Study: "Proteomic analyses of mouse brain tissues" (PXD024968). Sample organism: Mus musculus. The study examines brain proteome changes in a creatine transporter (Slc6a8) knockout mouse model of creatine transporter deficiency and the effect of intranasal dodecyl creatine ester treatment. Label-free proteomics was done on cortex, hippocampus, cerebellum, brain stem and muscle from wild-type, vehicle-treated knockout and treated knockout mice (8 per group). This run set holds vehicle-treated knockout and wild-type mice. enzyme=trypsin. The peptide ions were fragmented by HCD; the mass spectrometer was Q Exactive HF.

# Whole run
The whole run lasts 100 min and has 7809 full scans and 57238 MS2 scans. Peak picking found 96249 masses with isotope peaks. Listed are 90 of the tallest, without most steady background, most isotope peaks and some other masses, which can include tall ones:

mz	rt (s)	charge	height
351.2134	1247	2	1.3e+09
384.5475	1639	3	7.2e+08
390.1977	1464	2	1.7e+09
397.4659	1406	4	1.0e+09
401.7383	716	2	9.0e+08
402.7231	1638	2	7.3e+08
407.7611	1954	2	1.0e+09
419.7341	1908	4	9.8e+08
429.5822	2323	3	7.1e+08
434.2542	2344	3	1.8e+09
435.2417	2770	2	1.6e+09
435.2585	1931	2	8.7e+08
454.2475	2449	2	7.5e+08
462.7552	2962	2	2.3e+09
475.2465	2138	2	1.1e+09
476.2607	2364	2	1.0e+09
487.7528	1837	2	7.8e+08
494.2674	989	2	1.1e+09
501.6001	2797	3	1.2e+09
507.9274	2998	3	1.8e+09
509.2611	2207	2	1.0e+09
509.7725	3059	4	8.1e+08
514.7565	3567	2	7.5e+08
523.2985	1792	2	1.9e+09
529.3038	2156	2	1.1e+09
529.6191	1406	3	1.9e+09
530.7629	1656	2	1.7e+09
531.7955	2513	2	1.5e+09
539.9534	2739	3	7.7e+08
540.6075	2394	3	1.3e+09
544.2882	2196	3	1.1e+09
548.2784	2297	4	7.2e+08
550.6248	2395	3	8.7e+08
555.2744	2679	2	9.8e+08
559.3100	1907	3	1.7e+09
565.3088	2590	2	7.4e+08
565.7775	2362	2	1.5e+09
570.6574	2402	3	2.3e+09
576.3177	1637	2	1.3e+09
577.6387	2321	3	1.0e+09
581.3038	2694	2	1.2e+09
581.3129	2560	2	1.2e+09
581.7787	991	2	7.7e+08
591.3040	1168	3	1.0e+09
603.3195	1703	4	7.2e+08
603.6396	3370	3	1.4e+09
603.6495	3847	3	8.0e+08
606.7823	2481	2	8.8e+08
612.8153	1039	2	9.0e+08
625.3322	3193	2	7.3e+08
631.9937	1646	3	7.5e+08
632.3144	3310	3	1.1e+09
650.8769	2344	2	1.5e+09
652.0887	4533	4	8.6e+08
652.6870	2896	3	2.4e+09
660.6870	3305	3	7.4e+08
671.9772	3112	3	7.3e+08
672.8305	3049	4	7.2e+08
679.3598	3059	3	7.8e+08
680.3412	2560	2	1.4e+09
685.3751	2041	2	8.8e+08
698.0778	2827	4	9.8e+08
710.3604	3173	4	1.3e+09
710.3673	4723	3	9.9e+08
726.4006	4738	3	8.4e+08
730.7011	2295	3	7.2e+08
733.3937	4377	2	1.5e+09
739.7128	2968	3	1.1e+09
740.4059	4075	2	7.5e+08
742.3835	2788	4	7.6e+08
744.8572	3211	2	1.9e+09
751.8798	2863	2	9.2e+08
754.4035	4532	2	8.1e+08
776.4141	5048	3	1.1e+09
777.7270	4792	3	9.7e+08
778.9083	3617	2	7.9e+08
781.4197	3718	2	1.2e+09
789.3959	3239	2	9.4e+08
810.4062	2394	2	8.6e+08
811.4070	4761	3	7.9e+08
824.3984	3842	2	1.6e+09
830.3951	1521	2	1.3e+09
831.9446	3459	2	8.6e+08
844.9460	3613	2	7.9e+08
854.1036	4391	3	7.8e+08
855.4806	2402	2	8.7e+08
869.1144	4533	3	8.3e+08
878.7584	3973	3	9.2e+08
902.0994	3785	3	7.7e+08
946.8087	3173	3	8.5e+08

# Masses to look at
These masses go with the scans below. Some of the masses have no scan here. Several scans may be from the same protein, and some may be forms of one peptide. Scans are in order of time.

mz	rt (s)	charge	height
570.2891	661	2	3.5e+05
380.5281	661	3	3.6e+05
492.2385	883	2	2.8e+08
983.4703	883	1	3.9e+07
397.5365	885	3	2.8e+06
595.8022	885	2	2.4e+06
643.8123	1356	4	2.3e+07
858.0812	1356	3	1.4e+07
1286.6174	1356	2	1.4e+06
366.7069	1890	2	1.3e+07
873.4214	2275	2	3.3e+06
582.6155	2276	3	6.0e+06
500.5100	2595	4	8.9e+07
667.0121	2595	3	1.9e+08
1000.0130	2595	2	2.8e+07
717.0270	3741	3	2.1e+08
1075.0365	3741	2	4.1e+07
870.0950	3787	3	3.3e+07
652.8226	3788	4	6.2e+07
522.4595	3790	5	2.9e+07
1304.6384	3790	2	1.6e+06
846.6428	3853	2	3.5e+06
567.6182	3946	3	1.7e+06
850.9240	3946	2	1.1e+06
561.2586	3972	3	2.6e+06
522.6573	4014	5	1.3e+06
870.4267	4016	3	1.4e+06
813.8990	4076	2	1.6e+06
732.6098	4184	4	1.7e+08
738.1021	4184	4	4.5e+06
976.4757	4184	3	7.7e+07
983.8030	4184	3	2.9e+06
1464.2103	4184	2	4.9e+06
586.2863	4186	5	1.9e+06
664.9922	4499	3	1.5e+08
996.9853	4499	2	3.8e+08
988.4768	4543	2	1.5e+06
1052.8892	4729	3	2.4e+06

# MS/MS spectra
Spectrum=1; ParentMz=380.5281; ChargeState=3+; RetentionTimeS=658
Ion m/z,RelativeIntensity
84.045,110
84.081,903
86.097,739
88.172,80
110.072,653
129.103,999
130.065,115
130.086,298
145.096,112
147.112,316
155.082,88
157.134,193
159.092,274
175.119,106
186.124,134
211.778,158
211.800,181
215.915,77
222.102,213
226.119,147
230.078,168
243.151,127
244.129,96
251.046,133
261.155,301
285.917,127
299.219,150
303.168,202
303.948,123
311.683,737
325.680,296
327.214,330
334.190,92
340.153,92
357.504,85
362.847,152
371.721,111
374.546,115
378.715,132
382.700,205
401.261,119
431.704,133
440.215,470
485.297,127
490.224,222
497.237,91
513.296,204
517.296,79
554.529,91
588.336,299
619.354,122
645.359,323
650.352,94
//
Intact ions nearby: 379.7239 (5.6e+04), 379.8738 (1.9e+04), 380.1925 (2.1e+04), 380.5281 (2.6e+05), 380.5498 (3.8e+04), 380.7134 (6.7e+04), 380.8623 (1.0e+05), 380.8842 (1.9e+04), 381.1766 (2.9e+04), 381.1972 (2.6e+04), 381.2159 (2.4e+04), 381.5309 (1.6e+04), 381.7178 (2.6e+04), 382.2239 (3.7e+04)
Leading candidate: RGIWHNDNK 99%
Marked peaks: y1-H2O (129.10), immonium K-NH3 (84.08), immonium L/I (86.10), immonium H (110.07), b7++ (440.22), b3 (327.21), y1 (147.11), y2 (261.16), y1-NH3 (130.09), b5++ (325.68), immonium W (159.09), y4 (490.22), b6++ (382.70), b4 (513.30), internal ND (230.08), a3 (299.22), b7-NH3++ (431.70), a4 (485.30), y2-NH3 (244.13), b5 (650.35), b8++ (497.24)

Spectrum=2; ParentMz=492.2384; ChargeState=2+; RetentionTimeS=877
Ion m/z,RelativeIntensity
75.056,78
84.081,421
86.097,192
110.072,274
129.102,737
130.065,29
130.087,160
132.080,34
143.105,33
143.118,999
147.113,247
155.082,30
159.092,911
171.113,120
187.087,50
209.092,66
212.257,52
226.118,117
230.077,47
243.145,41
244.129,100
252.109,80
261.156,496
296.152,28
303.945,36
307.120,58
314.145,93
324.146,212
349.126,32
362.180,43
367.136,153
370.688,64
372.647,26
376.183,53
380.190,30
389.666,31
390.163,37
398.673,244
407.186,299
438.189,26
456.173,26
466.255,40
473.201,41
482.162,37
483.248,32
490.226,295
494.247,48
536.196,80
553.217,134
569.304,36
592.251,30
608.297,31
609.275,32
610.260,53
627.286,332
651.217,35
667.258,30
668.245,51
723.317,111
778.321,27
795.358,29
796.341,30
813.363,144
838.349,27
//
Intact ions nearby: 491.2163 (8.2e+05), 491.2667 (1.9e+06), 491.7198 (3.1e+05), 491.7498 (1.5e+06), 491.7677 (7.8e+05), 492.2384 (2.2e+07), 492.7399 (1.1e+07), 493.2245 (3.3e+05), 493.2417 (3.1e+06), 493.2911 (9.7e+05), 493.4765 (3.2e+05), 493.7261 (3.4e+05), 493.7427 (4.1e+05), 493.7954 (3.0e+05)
Relative to scan 1, the neutral mass is about 156.10 Da lighter. The peaks in common include scan 1's y1, y2 and y4. Moved by the same mass: scan 1's b3 to 171.11 (b2 here), b5 to 494.25 (b4 here).
Leading candidate: GIWHNDNK 99%
Marked peaks: a2 (143.12), immonium W (159.09), y1-H2O (129.10), y2 (261.16), immonium K-NH3 (84.08), y5 (627.29), y6++ (407.19), y4 (490.23), immonium H (110.07), y1 (147.11), y6-NH3++ (398.67), internal WH (324.15), immonium L/I (86.10), y1-NH3 (130.09), internal HND (367.14), y6 (813.36), internal WHND (553.22), b2 (171.11), b6 (723.32), y2-NH3 (244.13), y5++ (314.15), internal HN (252.11), y5-NH3 (610.26), y3 (376.18), b4 (494.25), internal ND (230.08), y2-H2O (243.15), y4-NH3 (473.20), a4 (466.26), y5-H2O (609.28), b5 (608.30), y6-NH3 (796.34), y6-H2O (795.36), internal WH-CO (296.15), internal WHN (438.19)

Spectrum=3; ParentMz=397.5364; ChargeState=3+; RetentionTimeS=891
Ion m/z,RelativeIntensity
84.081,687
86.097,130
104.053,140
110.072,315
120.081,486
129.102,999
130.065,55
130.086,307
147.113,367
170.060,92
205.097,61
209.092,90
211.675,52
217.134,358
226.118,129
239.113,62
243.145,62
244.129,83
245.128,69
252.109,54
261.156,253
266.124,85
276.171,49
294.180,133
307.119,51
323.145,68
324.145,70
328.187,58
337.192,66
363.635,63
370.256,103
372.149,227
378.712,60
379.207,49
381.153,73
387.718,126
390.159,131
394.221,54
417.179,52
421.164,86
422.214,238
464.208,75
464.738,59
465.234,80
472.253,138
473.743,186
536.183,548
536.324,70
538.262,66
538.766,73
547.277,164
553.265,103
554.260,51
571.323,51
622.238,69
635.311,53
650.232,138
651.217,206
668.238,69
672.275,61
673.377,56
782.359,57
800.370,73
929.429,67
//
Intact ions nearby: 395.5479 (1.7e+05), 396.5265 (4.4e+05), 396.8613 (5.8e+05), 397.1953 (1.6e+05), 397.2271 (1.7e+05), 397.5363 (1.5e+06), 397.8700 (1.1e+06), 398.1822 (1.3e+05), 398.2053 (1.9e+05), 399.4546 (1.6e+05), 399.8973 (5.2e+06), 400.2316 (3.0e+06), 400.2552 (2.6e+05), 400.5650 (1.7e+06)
Leading candidate: PFGN(deam)THNKFK 98%
Marked peaks: y1-H2O (129.10), immonium K-NH3 (84.08), immonium F (120.08), y1 (147.11), a2 (217.13), immonium H (110.07), y1-NH3 (130.09), y8++ (473.74), y9++ (547.28), y2 (294.18), y6++ (387.72), y8-NH3++ (465.23), y9-NH3++ (538.77), y4 (536.32), b2 (245.13), y8-NH3 (929.43), y5++ (337.19), y9-H2O++ (538.26), y6-H2O++ (378.71), y8-H2O++ (464.74), y5 (673.38), b4 (417.18), y2-H2O (276.17), y6-NH3++ (379.21)

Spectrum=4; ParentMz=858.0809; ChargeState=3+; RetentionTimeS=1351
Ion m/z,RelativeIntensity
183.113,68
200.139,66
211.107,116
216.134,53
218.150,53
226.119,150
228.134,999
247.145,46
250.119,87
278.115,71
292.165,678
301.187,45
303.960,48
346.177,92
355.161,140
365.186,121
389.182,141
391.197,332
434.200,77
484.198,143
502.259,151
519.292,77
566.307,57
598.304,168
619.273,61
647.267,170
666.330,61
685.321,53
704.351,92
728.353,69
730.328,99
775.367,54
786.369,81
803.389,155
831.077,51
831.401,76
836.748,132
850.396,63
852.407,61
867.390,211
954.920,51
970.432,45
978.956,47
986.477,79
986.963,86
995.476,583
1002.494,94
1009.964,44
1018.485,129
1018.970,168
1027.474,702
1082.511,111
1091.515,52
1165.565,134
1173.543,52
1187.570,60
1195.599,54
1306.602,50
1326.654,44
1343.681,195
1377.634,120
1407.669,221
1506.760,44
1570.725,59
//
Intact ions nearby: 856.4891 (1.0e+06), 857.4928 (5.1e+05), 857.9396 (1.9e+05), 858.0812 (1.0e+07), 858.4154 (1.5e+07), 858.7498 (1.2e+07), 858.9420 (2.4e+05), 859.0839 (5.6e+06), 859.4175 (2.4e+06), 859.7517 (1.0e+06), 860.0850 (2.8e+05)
Leading candidate: LNYKPQEEYPDLSKHNNHM(ox)AK 99%
Marked peaks: b2 (228.13), y17++ (1027.47), internal YK (292.17), y8 (995.48), b3 (391.20), y12 (1407.67), y7 (867.39), y12-CH4SO (1343.68), internal PQEEY (647.27), y10++ (598.30), y17-NH3++ (1018.97), y7-CH4SO (803.39), b4-NH3 (502.26), internal PQ (226.12), internal PQE (355.16), b9 (1165.57), p-CH4SO+++ (836.75), y3 (365.19), b11 (1377.63), b2-NH3 (211.11), y9 (1082.51), y6 (730.33), b8 (1002.49), y12++ (704.35), internal NY-CO (250.12), b4 (519.29), y7++ (434.20), internal NY (278.12), a2 (200.14), y14++ (850.40), p-NH3+++ (852.41), y6-CH4SO (666.33), y13 (1570.73), y10-CH4SO++ (566.31), y10 (1195.60), internal SK (216.13), y2 (218.15), y18++ (1091.52), y16++ (978.96), y16-NH3++ (970.43), y3-CH4SO (301.19)

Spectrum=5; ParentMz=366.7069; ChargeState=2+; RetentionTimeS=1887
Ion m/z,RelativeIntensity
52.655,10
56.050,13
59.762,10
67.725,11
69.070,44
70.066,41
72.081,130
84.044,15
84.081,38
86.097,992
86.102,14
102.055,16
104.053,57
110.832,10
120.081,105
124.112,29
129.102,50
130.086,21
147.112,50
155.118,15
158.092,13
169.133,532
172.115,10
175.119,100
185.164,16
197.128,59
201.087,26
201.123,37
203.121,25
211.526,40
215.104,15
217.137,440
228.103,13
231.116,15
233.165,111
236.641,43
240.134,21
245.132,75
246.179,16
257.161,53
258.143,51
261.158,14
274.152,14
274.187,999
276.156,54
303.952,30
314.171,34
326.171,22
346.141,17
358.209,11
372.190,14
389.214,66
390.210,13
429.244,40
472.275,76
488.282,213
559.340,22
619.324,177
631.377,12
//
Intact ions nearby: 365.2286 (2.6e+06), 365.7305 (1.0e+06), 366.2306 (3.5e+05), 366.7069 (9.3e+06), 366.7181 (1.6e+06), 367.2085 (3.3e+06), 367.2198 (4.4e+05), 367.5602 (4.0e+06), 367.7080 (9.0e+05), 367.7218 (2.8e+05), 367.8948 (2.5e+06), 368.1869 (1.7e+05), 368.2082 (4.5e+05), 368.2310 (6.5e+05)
Leading candidate: no reliable match

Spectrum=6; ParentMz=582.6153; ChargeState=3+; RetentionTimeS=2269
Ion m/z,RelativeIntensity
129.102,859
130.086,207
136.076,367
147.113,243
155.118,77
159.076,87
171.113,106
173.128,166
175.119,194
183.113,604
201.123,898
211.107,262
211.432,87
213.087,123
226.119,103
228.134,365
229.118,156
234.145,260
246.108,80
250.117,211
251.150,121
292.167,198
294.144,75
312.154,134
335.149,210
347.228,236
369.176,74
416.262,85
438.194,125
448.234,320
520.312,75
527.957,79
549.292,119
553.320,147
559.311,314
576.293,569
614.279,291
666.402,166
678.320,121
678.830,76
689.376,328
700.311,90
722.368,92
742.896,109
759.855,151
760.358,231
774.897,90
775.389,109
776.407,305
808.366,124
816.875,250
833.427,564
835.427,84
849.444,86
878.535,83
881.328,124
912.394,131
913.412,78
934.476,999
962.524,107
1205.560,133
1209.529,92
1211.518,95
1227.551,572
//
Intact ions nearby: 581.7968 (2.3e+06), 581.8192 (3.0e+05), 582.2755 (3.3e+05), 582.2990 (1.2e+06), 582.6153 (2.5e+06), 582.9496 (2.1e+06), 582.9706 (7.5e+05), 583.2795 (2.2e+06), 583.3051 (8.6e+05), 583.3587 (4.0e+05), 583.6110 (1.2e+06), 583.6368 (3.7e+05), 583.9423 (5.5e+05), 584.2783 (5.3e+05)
Relative to scan 4, the neutral mass is about 826.40 Da lighter. Recurring here: that scan's b2. Moved by the same mass, divided by the ion's charge: scan 4's y17++ to 614.28 (y10++ here), y18++ to 678.32 (y11++ here).
Leading candidate: LNYKPQEEYPDLSK with a sodium ion in place of a proton (+21.982 Da); the site is not settled 90%
Marked peaks: y1-H2O (129.10), y10 (1227.55), immonium Y (136.08), b2 (228.13), y5 (559.31), y10++ (614.28), b2-NH3 (211.11), y2 (234.15), y13++ (816.88), y1 (147.11), y3 (347.23), y12++ 13C (760.36), y1-NH3 (130.09), y12++ (759.86), y13-NH3++ (808.37), y11++ (678.32), y10-H2O (1209.53), y6 (722.37), b11++ (700.31)

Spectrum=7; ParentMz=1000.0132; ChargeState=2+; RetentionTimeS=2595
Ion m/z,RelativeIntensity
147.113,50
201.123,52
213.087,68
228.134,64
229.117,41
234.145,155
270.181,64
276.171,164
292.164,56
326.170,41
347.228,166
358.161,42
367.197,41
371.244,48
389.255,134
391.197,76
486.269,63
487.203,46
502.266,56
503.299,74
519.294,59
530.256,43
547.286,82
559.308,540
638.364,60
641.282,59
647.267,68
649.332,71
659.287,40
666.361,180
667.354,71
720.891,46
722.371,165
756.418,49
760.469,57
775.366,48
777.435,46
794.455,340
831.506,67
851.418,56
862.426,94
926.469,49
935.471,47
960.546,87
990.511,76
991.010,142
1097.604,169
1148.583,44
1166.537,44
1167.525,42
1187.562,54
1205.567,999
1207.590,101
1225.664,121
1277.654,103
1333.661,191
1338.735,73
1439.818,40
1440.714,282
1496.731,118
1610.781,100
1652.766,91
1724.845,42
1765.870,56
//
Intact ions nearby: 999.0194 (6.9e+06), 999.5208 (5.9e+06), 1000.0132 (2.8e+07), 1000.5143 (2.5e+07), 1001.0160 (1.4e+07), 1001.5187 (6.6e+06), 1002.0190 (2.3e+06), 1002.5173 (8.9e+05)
Compared with scan 6, this peptide measures about 253.19 Da heavier. The peaks in common include that scan's y1, y2, y3, y5 and y6.
Leading candidate: FKLNYKPQEEYPDLSK 99%
Marked peaks: y10 (1205.57), y5 (559.31), b6 (794.46), b11 (1440.71), y11 (1333.66), b5 (666.36), y3 (347.23), y6 (722.37), b2 (276.17), y2 (234.15), p-H2O++ (991.01), b3 (389.26), y12 (1496.73), b10 (1277.65), y13 (1610.78), y14++ (862.43), b13 (1652.77), internal LNY (391.20), b4 (503.30), b5-NH3 (649.33), internal PQEEY (647.27), internal PD (213.09), internal LN (228.13), b4-NH3 (486.27), a5 (638.36), internal KLNY (519.29), b14 (1765.87), y7 (851.42), internal YK (292.16), y10-H2O (1187.56), internal LS (201.12), y1 (147.11), y15++ (926.47), b3-H2O (371.24), b6-NH3 (777.44), internal DL (229.12), internal PDL (326.17)

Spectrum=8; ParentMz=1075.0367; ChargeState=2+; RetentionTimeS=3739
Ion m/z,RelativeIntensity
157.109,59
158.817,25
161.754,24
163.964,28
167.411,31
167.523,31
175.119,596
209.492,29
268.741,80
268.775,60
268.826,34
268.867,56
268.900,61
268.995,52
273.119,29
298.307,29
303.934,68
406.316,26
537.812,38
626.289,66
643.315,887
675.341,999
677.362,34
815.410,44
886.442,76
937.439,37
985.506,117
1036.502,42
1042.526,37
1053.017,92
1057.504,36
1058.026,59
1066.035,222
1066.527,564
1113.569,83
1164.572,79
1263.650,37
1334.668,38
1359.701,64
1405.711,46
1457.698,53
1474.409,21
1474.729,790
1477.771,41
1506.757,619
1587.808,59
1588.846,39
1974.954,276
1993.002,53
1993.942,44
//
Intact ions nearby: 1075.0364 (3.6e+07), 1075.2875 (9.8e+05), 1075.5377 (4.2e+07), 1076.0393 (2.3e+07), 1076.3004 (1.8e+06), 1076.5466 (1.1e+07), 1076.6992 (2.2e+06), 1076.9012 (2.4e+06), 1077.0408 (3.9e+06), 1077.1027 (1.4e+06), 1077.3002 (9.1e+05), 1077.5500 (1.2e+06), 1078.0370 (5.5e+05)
Leading candidate: RGTGGVDTAAVGAVFDISNADR 99%
Marked peaks: y6 (675.34), b7 (643.32), b16 (1474.73), y15 (1506.76), y1 (175.12), p-NH3++ (1066.53), b21 (1974.95), p-H2O++ (1066.04), b11 (985.51), b13 (1113.57), y11 (1164.57), b10 (886.44), b7-NH3 (626.29), b15 (1359.70), b17 (1587.81), y1-H2O (157.11), b16-NH3 (1457.70), y14 (1405.71), b9 (815.41), y9 (1036.50), y13 (1334.67), b12 (1042.53), y8 (937.44), y2-NH3 (273.12)

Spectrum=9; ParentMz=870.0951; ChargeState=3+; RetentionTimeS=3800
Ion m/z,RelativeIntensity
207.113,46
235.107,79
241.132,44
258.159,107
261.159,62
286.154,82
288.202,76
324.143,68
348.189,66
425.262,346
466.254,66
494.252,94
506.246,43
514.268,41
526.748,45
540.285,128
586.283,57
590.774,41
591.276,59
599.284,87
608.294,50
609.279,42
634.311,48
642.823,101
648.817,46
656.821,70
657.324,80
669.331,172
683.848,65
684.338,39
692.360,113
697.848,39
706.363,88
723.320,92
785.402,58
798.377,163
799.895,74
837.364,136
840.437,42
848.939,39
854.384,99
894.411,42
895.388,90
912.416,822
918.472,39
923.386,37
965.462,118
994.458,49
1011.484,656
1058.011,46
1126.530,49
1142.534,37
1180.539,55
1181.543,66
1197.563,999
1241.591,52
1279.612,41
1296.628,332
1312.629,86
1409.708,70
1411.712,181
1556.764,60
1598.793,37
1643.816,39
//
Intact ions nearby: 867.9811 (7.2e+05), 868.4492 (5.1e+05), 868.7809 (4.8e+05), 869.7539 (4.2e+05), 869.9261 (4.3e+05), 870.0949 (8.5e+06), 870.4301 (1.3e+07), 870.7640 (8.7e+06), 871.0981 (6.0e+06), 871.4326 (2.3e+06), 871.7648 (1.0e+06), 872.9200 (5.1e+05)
Relative to scan 2, this peptide measures about 1624.80 Da heavier. Shared peaks include that scan's b4, b5 and b6. Shifted by that mass, divided by the ion's charge: scan 2's y5++ to 1126.53 (y18++ here).
Leading candidate: GIWHNDNKSFLVWVNEEDHLR 99%
Marked peaks: y9 (1197.56), y7 (912.42), y8 (1011.48), y3 (425.26), y10 (1296.63), b12 (1411.71), y5 (669.33), y6 (798.38), b7 (837.36), y4 (540.29), b8 (965.46), internal VW-CO (258.16), b4 (494.25), b6 (723.32), y7-NH3 (895.39), b12++ (706.36), y9++ (599.28), b11 (1312.63), internal VW (286.15), b11++ 13C (657.32), internal SF (235.11), y2 (288.20), b11++ (656.82), y11 (1409.71), internal WH (324.14), b10-H2O (1181.54), a4 (466.25), internal SFL (348.19), internal FL (261.16), y12 (1556.76), y9-NH3++ 13C (591.28), y9-NH3 (1180.54), b5 (608.29), y8-NH3 (994.46), y18++ (1126.53), y10++ (648.82), y17++ (1058.01), internal SF-CO (207.11), b9++ (526.75), y8++ (506.25), y7-H2O (894.41), y9-NH3++ (590.77), y10-NH3 (1279.61), b14++ (848.94), b12-NH3++ (697.85), y13 (1643.82)

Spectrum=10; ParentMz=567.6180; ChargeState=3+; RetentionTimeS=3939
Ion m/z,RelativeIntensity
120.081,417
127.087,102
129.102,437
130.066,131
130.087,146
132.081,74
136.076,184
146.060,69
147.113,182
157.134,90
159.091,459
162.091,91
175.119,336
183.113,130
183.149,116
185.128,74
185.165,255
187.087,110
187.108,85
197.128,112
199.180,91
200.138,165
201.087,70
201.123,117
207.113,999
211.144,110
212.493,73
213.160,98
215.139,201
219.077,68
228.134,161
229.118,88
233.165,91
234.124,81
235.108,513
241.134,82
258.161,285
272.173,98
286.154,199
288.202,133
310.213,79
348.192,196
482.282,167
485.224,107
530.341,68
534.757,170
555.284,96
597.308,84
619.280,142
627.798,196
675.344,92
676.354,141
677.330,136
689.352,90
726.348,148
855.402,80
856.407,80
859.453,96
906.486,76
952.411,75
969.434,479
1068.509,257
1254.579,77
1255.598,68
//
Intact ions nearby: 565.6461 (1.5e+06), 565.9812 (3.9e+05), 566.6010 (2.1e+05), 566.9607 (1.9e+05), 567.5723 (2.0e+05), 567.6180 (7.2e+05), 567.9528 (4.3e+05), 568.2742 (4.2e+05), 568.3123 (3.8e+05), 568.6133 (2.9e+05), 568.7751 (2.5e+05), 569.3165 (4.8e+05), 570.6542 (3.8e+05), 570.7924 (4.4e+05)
Leading candidate: SFLVWVNEEDH(cam)LR 90%
Marked peaks: a2 (207.11), b2 (235.11), y7 (969.43), immonium W (159.09), immonium F (120.08), y1 (175.12), internal VW-CO (258.16), y8 (1068.51), internal LV-CO (185.17), internal VW (286.15), y9++ (627.80), b3 (348.19), y8++ (534.76), y3 (482.28), y5 (726.35), y9-NH3++ (619.28), y10++ (677.33), y2 (288.20), y7++ (485.22), internal LV (213.16), y4 (597.31), y6 13C (856.41), y6 (855.40), y9 (1254.58), y7-NH3 (952.41)

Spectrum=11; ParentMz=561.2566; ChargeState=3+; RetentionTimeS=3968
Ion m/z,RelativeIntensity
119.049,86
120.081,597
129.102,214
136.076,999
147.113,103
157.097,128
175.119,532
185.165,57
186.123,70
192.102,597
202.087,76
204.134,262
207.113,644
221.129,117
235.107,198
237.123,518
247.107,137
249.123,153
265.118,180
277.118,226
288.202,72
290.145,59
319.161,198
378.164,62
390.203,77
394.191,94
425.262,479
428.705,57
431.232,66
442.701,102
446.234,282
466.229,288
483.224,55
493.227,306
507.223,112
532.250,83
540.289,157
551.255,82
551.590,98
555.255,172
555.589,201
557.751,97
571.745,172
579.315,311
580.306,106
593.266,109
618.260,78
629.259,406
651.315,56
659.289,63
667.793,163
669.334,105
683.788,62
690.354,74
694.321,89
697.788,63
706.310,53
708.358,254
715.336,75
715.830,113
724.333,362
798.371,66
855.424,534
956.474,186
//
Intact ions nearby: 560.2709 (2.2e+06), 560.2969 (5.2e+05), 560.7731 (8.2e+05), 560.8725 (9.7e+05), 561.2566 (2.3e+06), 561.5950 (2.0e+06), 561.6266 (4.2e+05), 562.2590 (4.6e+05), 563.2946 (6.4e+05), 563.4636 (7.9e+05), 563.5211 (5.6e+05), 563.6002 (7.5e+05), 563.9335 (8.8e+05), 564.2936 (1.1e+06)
Relative to scan 10, this peptide measures about 19.08 Da lighter. Recurring here: scan 10's b2, y1 and y2. Shifted by that mass, divided by the ion's charge: that scan's y9++ to 618.26, y10++ to 667.79.
Leading candidate: SFLVWVNEEDHLR, carrying a calcium ion in place of two protons (+37.947 Da) at an undetermined site 90%
Marked peaks: a2 (207.11), immonium F (120.08), y1 (175.12), y3 (425.26), y11++ (724.33), p-NH3+++ (555.59), b2 (235.11), p-H2O+++ (555.26), y10++ (667.79), y4 (540.29), y5 (669.33), y12+++ (532.25), y9++ (618.26), y11-H2O++ (715.34), y2 (288.20), b11++ (697.79), y5-H2O (651.32), y11+++ (483.22)

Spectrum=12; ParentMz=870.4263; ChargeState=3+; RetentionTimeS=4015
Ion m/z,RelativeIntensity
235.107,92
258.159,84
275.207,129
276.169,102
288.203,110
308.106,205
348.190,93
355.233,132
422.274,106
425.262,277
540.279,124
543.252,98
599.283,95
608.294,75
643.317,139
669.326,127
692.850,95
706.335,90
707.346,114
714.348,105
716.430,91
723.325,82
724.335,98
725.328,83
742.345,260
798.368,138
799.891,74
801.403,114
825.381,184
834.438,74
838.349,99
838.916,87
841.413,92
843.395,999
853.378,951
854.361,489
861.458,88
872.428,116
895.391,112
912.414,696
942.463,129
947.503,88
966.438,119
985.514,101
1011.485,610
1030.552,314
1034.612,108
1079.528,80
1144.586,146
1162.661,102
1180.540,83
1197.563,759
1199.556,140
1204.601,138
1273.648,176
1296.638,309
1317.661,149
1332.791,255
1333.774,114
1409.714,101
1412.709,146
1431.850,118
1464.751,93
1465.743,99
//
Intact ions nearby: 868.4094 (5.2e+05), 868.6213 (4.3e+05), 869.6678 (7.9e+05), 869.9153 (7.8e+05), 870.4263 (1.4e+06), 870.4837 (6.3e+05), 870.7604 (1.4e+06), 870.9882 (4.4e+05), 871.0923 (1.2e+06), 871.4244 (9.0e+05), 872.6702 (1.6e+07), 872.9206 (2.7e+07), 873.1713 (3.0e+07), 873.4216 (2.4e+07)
Against scan 9, the neutral mass is about 0.99 Da heavier. Recurring here: that scan's y5, y6, y7, y8, y9, y9++, y10 and y11. Shifted by that mass: that scan's b7 to 838.35, b8 to 966.44, b12 to 1412.71.
Leading candidate: GIWHNDN(deam)KSFLVWVNEEDHLR 95%
Marked peaks: y9 (1197.56), y7 (912.41), y8 (1011.49), y10 (1296.64), y3 (425.26), b12 (1412.71), y6 (798.37), y5 (669.33), y4 (540.28), b8 (966.44), y7-NH3 (895.39), y2 (288.20), y11 (1409.71), b7 (838.35), y9++ (599.28), internal SFL (348.19), y9-NH3 (1180.54), b6 (723.33), b5 (608.29), b13++ (799.89)

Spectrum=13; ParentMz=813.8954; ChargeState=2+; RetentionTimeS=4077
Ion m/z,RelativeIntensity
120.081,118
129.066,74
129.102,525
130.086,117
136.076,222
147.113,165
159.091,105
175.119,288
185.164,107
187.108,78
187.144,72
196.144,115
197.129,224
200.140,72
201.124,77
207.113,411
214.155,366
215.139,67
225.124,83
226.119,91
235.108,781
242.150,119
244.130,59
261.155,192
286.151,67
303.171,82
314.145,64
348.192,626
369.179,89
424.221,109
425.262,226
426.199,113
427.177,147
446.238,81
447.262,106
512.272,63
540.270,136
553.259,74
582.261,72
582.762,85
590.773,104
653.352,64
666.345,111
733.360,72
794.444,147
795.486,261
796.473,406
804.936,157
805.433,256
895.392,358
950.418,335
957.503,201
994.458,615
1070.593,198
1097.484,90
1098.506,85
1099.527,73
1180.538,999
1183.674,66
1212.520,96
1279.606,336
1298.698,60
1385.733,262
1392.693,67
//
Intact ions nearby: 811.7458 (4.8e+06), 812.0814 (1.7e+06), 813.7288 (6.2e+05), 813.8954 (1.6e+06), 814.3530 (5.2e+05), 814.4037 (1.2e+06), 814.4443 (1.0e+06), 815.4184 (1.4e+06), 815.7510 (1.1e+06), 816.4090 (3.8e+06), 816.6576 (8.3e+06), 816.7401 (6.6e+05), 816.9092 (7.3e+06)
Compared with scan 10, this peptide measures about 74.06 Da lighter. Shared peaks include that scan's b2, b3 and y1. Shifted by that mass, divided by the ion's charge: scan 10's y7 to 895.39, y8 to 994.46, y9 to 1180.54, y9++ to 590.77.
Leading candidate: SFLVWVN(-nh3)EEDHLR 70%
Marked peaks: y9 (1180.54), b2 (235.11), b3 (348.19), y8 (994.46), a2 (207.11), y7 (895.39), y10 (1279.61), y1 (175.12), y3 (425.26), immonium F (120.08), b4 (447.26), immonium W (159.09), y9++ (590.77), y9-NH3++ 13C (582.76), y9-NH3++ (582.26), y11 (1392.69)

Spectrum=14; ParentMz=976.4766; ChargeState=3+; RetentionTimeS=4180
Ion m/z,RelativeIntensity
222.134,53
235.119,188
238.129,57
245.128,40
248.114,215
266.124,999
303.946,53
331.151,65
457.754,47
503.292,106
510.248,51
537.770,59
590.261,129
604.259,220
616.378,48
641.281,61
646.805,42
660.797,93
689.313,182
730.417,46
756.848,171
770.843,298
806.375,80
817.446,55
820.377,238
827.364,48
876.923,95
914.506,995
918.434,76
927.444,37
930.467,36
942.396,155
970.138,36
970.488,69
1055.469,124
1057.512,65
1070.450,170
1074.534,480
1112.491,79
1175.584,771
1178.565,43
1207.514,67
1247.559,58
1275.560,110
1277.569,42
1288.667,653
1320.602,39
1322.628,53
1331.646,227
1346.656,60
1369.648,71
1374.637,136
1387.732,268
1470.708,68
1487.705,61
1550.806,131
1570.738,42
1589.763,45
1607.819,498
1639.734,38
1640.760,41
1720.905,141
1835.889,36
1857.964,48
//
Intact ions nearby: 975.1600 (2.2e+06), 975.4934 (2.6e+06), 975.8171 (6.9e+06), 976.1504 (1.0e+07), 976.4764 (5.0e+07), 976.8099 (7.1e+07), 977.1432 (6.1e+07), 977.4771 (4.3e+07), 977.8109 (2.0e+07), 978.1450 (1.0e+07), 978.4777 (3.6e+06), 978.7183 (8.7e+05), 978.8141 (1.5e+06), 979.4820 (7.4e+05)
Leading candidate: AGHPFMWNEHLGYVLTC(cam)PSNLGTGLR 99%
Marked peaks: b3 (266.12), y9 (914.51), y11 (1175.58), y12 (1288.67), y15 (1607.82), y10 (1074.53), b13++ (770.84), y13 (1387.73), b14++ (820.38), y23++ (1331.65), b10++ (604.26), b3-H2O (248.11), internal HP (235.12), b12++ (689.31), b9 (1070.45), y16 (1720.91), y14 (1550.81), y5 (503.29), b15++ (876.92), b11++ (660.80), b16-H2O++ (918.43), b10 (1207.51), y10-NH3 (1057.51), b6 (641.28), y10++ (537.77), a3 (238.13), y8 (817.45), y23-H2O++ (1322.63), b5 (510.25), b7 (827.36), y17 (1857.96), y6 (616.38), y9++ (457.75), y7 (730.42), internal PF (245.13), b11 (1320.60), b14 (1639.73), b16++ (927.44), b16-H2O (1835.89)

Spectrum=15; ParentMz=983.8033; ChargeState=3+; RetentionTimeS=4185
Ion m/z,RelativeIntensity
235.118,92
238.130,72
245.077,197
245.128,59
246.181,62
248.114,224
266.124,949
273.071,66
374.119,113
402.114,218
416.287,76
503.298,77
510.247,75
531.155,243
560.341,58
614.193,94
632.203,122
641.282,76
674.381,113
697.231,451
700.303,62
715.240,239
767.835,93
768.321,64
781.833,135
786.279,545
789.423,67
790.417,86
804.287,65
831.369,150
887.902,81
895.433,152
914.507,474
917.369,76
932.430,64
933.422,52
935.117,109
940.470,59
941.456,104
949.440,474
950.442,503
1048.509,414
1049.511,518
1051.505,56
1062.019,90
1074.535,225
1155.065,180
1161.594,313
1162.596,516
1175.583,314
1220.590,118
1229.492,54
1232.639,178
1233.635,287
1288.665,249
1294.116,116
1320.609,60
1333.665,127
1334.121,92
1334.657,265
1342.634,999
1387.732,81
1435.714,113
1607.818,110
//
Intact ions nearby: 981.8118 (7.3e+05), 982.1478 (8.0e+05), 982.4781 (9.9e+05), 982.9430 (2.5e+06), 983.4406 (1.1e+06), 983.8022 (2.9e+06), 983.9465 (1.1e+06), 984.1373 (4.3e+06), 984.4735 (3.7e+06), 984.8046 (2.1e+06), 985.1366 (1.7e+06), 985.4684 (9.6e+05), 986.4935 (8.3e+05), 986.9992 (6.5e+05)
Against scan 14, this peptide measures about 21.98 Da heavier. Recurring here: that scan's b6, y5, y9, y10, y11, y12, y13 and y15. Shifted by that mass, divided by the ion's charge: that scan's b10 to 1229.49, b12++ to 700.30, b13++ to 781.83, b14++ to 831.37, b15++ to 887.90.
Leading candidate: AGHPFMWNEHLGYVLTC(cam)PSNLGTGLR + a sodium ion in place of a proton (+21.982 Da) (site open) 90%
Marked peaks: y23++ (1342.63), b3 (266.12), y9 (914.51), y11 (1175.58), y12 (1288.67), y10 (1074.54), b3-H2O (248.11), y20++ (1155.07), y23+++ (895.43), b14++ (831.37), b13++ (781.83), y21++ (1220.59), y22++ (1294.12), y15 (1607.82), y23-NH3++ (1334.12), y19++ (1062.02), y13 (1387.73), b15++ (887.90), y5 (503.30), b6 (641.28), b5 (510.25), a3 (238.13), b12++ (700.30), b10 (1229.49)

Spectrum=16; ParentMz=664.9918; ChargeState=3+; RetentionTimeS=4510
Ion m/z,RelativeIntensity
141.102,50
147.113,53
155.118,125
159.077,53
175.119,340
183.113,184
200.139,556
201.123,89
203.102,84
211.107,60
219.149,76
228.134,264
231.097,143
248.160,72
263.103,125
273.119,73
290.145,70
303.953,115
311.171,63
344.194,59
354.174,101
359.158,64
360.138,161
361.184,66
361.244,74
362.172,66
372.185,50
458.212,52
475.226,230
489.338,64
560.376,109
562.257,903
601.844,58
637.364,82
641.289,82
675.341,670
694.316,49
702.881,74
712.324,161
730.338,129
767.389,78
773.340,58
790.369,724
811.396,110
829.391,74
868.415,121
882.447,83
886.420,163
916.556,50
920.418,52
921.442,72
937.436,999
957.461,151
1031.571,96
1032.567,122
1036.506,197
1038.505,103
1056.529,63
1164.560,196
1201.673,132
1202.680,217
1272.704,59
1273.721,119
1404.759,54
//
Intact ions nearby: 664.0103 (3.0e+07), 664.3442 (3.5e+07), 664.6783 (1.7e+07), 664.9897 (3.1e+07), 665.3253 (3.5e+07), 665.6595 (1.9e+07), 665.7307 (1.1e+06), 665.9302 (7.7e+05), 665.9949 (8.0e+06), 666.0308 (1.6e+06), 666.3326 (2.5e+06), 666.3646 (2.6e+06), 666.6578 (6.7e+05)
Compared with scan 8, the neutral mass is about 156.11 Da lighter. Shared peaks include scan 8's y1, y6, y8, y9 and y11. Moved by the same mass: that scan's b10 to 730.34 (b9 here), b12 to 886.42 (b11 here), b13 to 957.46 (b12 here).
Leading candidate: GTGGVDTAAVGAVFDISNADR 99%
Marked peaks: y8 (937.44), y5 (562.26), y7 (790.37), y6 (675.34), y1 (175.12), y4 (475.23), y9 (1036.51), y11 (1164.56), internal IS-H2O (183.11), b11 (886.42), b9-H2O (712.32), b12 (957.46), b9 (730.34), internal FD (263.10), b11-H2O (868.42), y16++ (811.40), b5-H2O (354.17), internal IS (201.12), b8-H2O (641.29), b4 (273.12), y2 (290.15), y3 (361.18), internal VFD (362.17), internal DTAA (359.16), b13 (1056.53), a5 (344.19), y7-NH3 (773.34), b2 (159.08), y8-NH3 (920.42), b5 (372.19)
Probably mixed in: NLTEEMAGLDENIAKLTK, 3+, precursor 664.01. Ions: y1 (147.11), b2 (228.13), y2 (248.16), y3 (361.24), y4 (489.34), y5 (560.38), y9 (1031.57), y11 (1201.67)

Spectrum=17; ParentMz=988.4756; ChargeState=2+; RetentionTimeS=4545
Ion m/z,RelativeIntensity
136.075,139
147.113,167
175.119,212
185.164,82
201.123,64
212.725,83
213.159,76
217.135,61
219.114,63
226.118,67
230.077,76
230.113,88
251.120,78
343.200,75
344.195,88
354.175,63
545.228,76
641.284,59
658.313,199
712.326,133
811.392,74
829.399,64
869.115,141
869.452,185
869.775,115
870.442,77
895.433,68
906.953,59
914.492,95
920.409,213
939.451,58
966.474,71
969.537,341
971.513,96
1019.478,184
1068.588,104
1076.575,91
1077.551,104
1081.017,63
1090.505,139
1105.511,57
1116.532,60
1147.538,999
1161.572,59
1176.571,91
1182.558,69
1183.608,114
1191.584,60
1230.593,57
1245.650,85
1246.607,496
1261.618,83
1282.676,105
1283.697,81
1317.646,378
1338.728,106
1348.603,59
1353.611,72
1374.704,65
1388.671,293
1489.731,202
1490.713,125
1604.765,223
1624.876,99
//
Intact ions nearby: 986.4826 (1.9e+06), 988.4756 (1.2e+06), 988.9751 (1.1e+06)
Relative to scan 16, this peptide measures about 17.02 Da lighter. Recurring here: scan 16's y1. Moved by the same mass: that scan's y5 to 545.23, y6 to 658.31, y8 to 920.41, y9 to 1019.48, y11 to 1147.54.
Leading candidate: GTGGVDTAAVGAVFDISN(-nh3)ADR 70%
Marked peaks: y11 (1147.54), y12 (1246.61), y13 (1317.65), y14 (1388.67), y16 (1604.77), y8 (920.41), y1 (175.12), y15 (1489.73), y6 (658.31), y9 (1019.48), y10 (1090.51), b9-H2O (712.33), y5 (545.23), internal TAAV (343.20), b10-H2O (811.39), b10 (829.40), internal IS (201.12), b5-H2O (354.18), b8-H2O (641.28), b12-H2O (939.45)

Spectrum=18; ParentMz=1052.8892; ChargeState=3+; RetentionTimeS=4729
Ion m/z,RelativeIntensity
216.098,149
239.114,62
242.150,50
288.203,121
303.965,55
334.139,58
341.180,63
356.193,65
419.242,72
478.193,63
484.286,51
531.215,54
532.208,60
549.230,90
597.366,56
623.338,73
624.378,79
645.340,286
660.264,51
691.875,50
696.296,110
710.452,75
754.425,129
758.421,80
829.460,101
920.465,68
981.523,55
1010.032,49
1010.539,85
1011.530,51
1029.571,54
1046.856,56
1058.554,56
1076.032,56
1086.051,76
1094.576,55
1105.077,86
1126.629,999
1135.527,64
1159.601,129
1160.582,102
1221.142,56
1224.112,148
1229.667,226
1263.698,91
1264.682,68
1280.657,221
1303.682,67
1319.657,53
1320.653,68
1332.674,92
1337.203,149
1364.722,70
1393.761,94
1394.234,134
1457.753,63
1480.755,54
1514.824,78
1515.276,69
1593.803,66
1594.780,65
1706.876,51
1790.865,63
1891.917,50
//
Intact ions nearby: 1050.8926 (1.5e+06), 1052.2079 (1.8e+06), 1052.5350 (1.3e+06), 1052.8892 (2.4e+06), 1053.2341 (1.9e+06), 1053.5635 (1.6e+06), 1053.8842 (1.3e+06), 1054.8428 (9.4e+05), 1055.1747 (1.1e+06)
Leading candidate: KNQLLLEFSFWNEPVPRPGPNIYELR 90%
Marked peaks: y21++ (1280.66), y22++ (1337.20), y20++ (1224.11), y19++ (1159.60), y13++ (754.43), y2 (288.20), y23++ (1393.76), y18++ (1086.05), b6 (710.45), internal NQL (356.19), y24++ (1457.75), y9 (1058.55), b5 (597.37), b4 (484.29)
Probably mixed in: TNFDAFPDKVAIQLNDTHPSLAIPELMR, 3+, precursor 1051.87. Ions: b2 (216.10), y3 (419.24), b4 (478.19), b5 (549.23), y5 (645.34), b6 (696.30), y6 (758.42), y7 (829.46), y9 (1029.57), y10 (1126.63), b12 (1319.66), y14 (1593.80), y15 (1706.88)

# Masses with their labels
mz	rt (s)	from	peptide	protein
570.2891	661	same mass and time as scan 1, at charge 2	RGIWHNDNK	Ckm (or a close relative)
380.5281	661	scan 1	RGIWHNDNK	Ckm (or a close relative)
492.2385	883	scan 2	GIWHNDNK	Ckm (or a close relative)
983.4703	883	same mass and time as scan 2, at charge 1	GIWHNDNK	Ckm (or a close relative)
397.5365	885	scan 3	PFGN(deam)THNKFK	Ckm
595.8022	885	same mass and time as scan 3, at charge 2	PFGN(deam)THNKFK	Ckm
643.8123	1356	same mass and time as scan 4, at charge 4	LNYKPQEEYPDLSKHNNHM(ox)AK	Ckm
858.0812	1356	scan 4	LNYKPQEEYPDLSKHNNHM(ox)AK	Ckm
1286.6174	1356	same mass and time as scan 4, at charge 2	LNYKPQEEYPDLSKHNNHM(ox)AK	Ckm
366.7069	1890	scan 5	unlabelled	-
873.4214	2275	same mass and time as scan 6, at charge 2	LNYKPQEEYPDLSK + a sodium ion in place of a proton (+21.982 Da) (site open)	Ckm
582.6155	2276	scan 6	LNYKPQEEYPDLSK with a sodium ion in place of a proton (+21.982 Da) (unlocalised)	Ckm
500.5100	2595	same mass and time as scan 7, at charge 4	FKLNYKPQEEYPDLSK	Ckm
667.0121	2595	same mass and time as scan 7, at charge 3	FKLNYKPQEEYPDLSK	Ckm
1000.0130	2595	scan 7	FKLNYKPQEEYPDLSK	Ckm
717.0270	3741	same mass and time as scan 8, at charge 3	RGTGGVDTAAVGAVFDISNADR	Ckm
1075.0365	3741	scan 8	RGTGGVDTAAVGAVFDISNADR	Ckm
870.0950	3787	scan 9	GIWHNDNKSFLVWVNEEDHLR	Ckm
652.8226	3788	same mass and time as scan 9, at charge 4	GIWHNDNKSFLVWVNEEDHLR	Ckm
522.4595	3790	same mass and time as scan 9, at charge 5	GIWHNDNKSFLVWVNEEDHLR	Ckm
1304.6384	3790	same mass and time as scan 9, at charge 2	GIWHNDNKSFLVWVNEEDHLR	Ckm
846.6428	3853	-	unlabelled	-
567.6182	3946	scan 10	SFLVWVNEEDH(cam)LR	Ckm
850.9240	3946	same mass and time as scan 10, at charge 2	SFLVWVNEEDH(cam)LR	Ckm
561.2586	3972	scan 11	SFLVWVNEEDHLR + a calcium ion in place of two protons (+37.947 Da) (site open)	Ckm
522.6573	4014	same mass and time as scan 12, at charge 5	GIWHNDN(deam)KSFLVWVNEEDHLR	Ckm
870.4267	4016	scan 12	GIWHNDN(deam)KSFLVWVNEEDHLR	Ckm
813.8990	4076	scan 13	SFLVWVN(-nh3)EEDHLR (uncertain)	Ckm, if the peptide is right
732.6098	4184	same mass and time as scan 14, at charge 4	AGHPFMWNEHLGYVLTC(cam)PSNLGTGLR	Ckm
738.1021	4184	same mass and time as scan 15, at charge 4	AGHPFMWNEHLGYVLTC(cam)PSNLGTGLR plus a sodium ion in place of a proton (+21.982 Da), site not determined	Ckm
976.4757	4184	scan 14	AGHPFMWNEHLGYVLTC(cam)PSNLGTGLR	Ckm
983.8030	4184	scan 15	AGHPFMWNEHLGYVLTC(cam)PSNLGTGLR with a sodium ion in place of a proton (+21.982 Da); the site is not settled	Ckm
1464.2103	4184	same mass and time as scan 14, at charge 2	AGHPFMWNEHLGYVLTC(cam)PSNLGTGLR	Ckm
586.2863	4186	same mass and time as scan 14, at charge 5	AGHPFMWNEHLGYVLTC(cam)PSNLGTGLR	Ckm
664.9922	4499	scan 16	GTGGVDTAAVGAVFDISNADR	Ckm
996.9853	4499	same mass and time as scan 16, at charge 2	GTGGVDTAAVGAVFDISNADR	Ckm
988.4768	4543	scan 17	GTGGVDTAAVGAVFDISN(-nh3)ADR (uncertain)	Ckm, if the peptide is right
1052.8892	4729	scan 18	KNQLLLEFSFWNEPVPRPGPNIYELR	Nipsnap2

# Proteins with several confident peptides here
- Scans 1, 2, 3, 4, 6, 7, 8, 9, 10, 11, 12, 14, 15 and 16: 11 peptides of Creatine kinase M-type (Ckm, P07310). These scans cover residues 2-32, 215-236, 267-292 and 320-341 of its 381 residues. 2 of the peptides could also come from a close relative. Scans 13 and 17 may belong here too.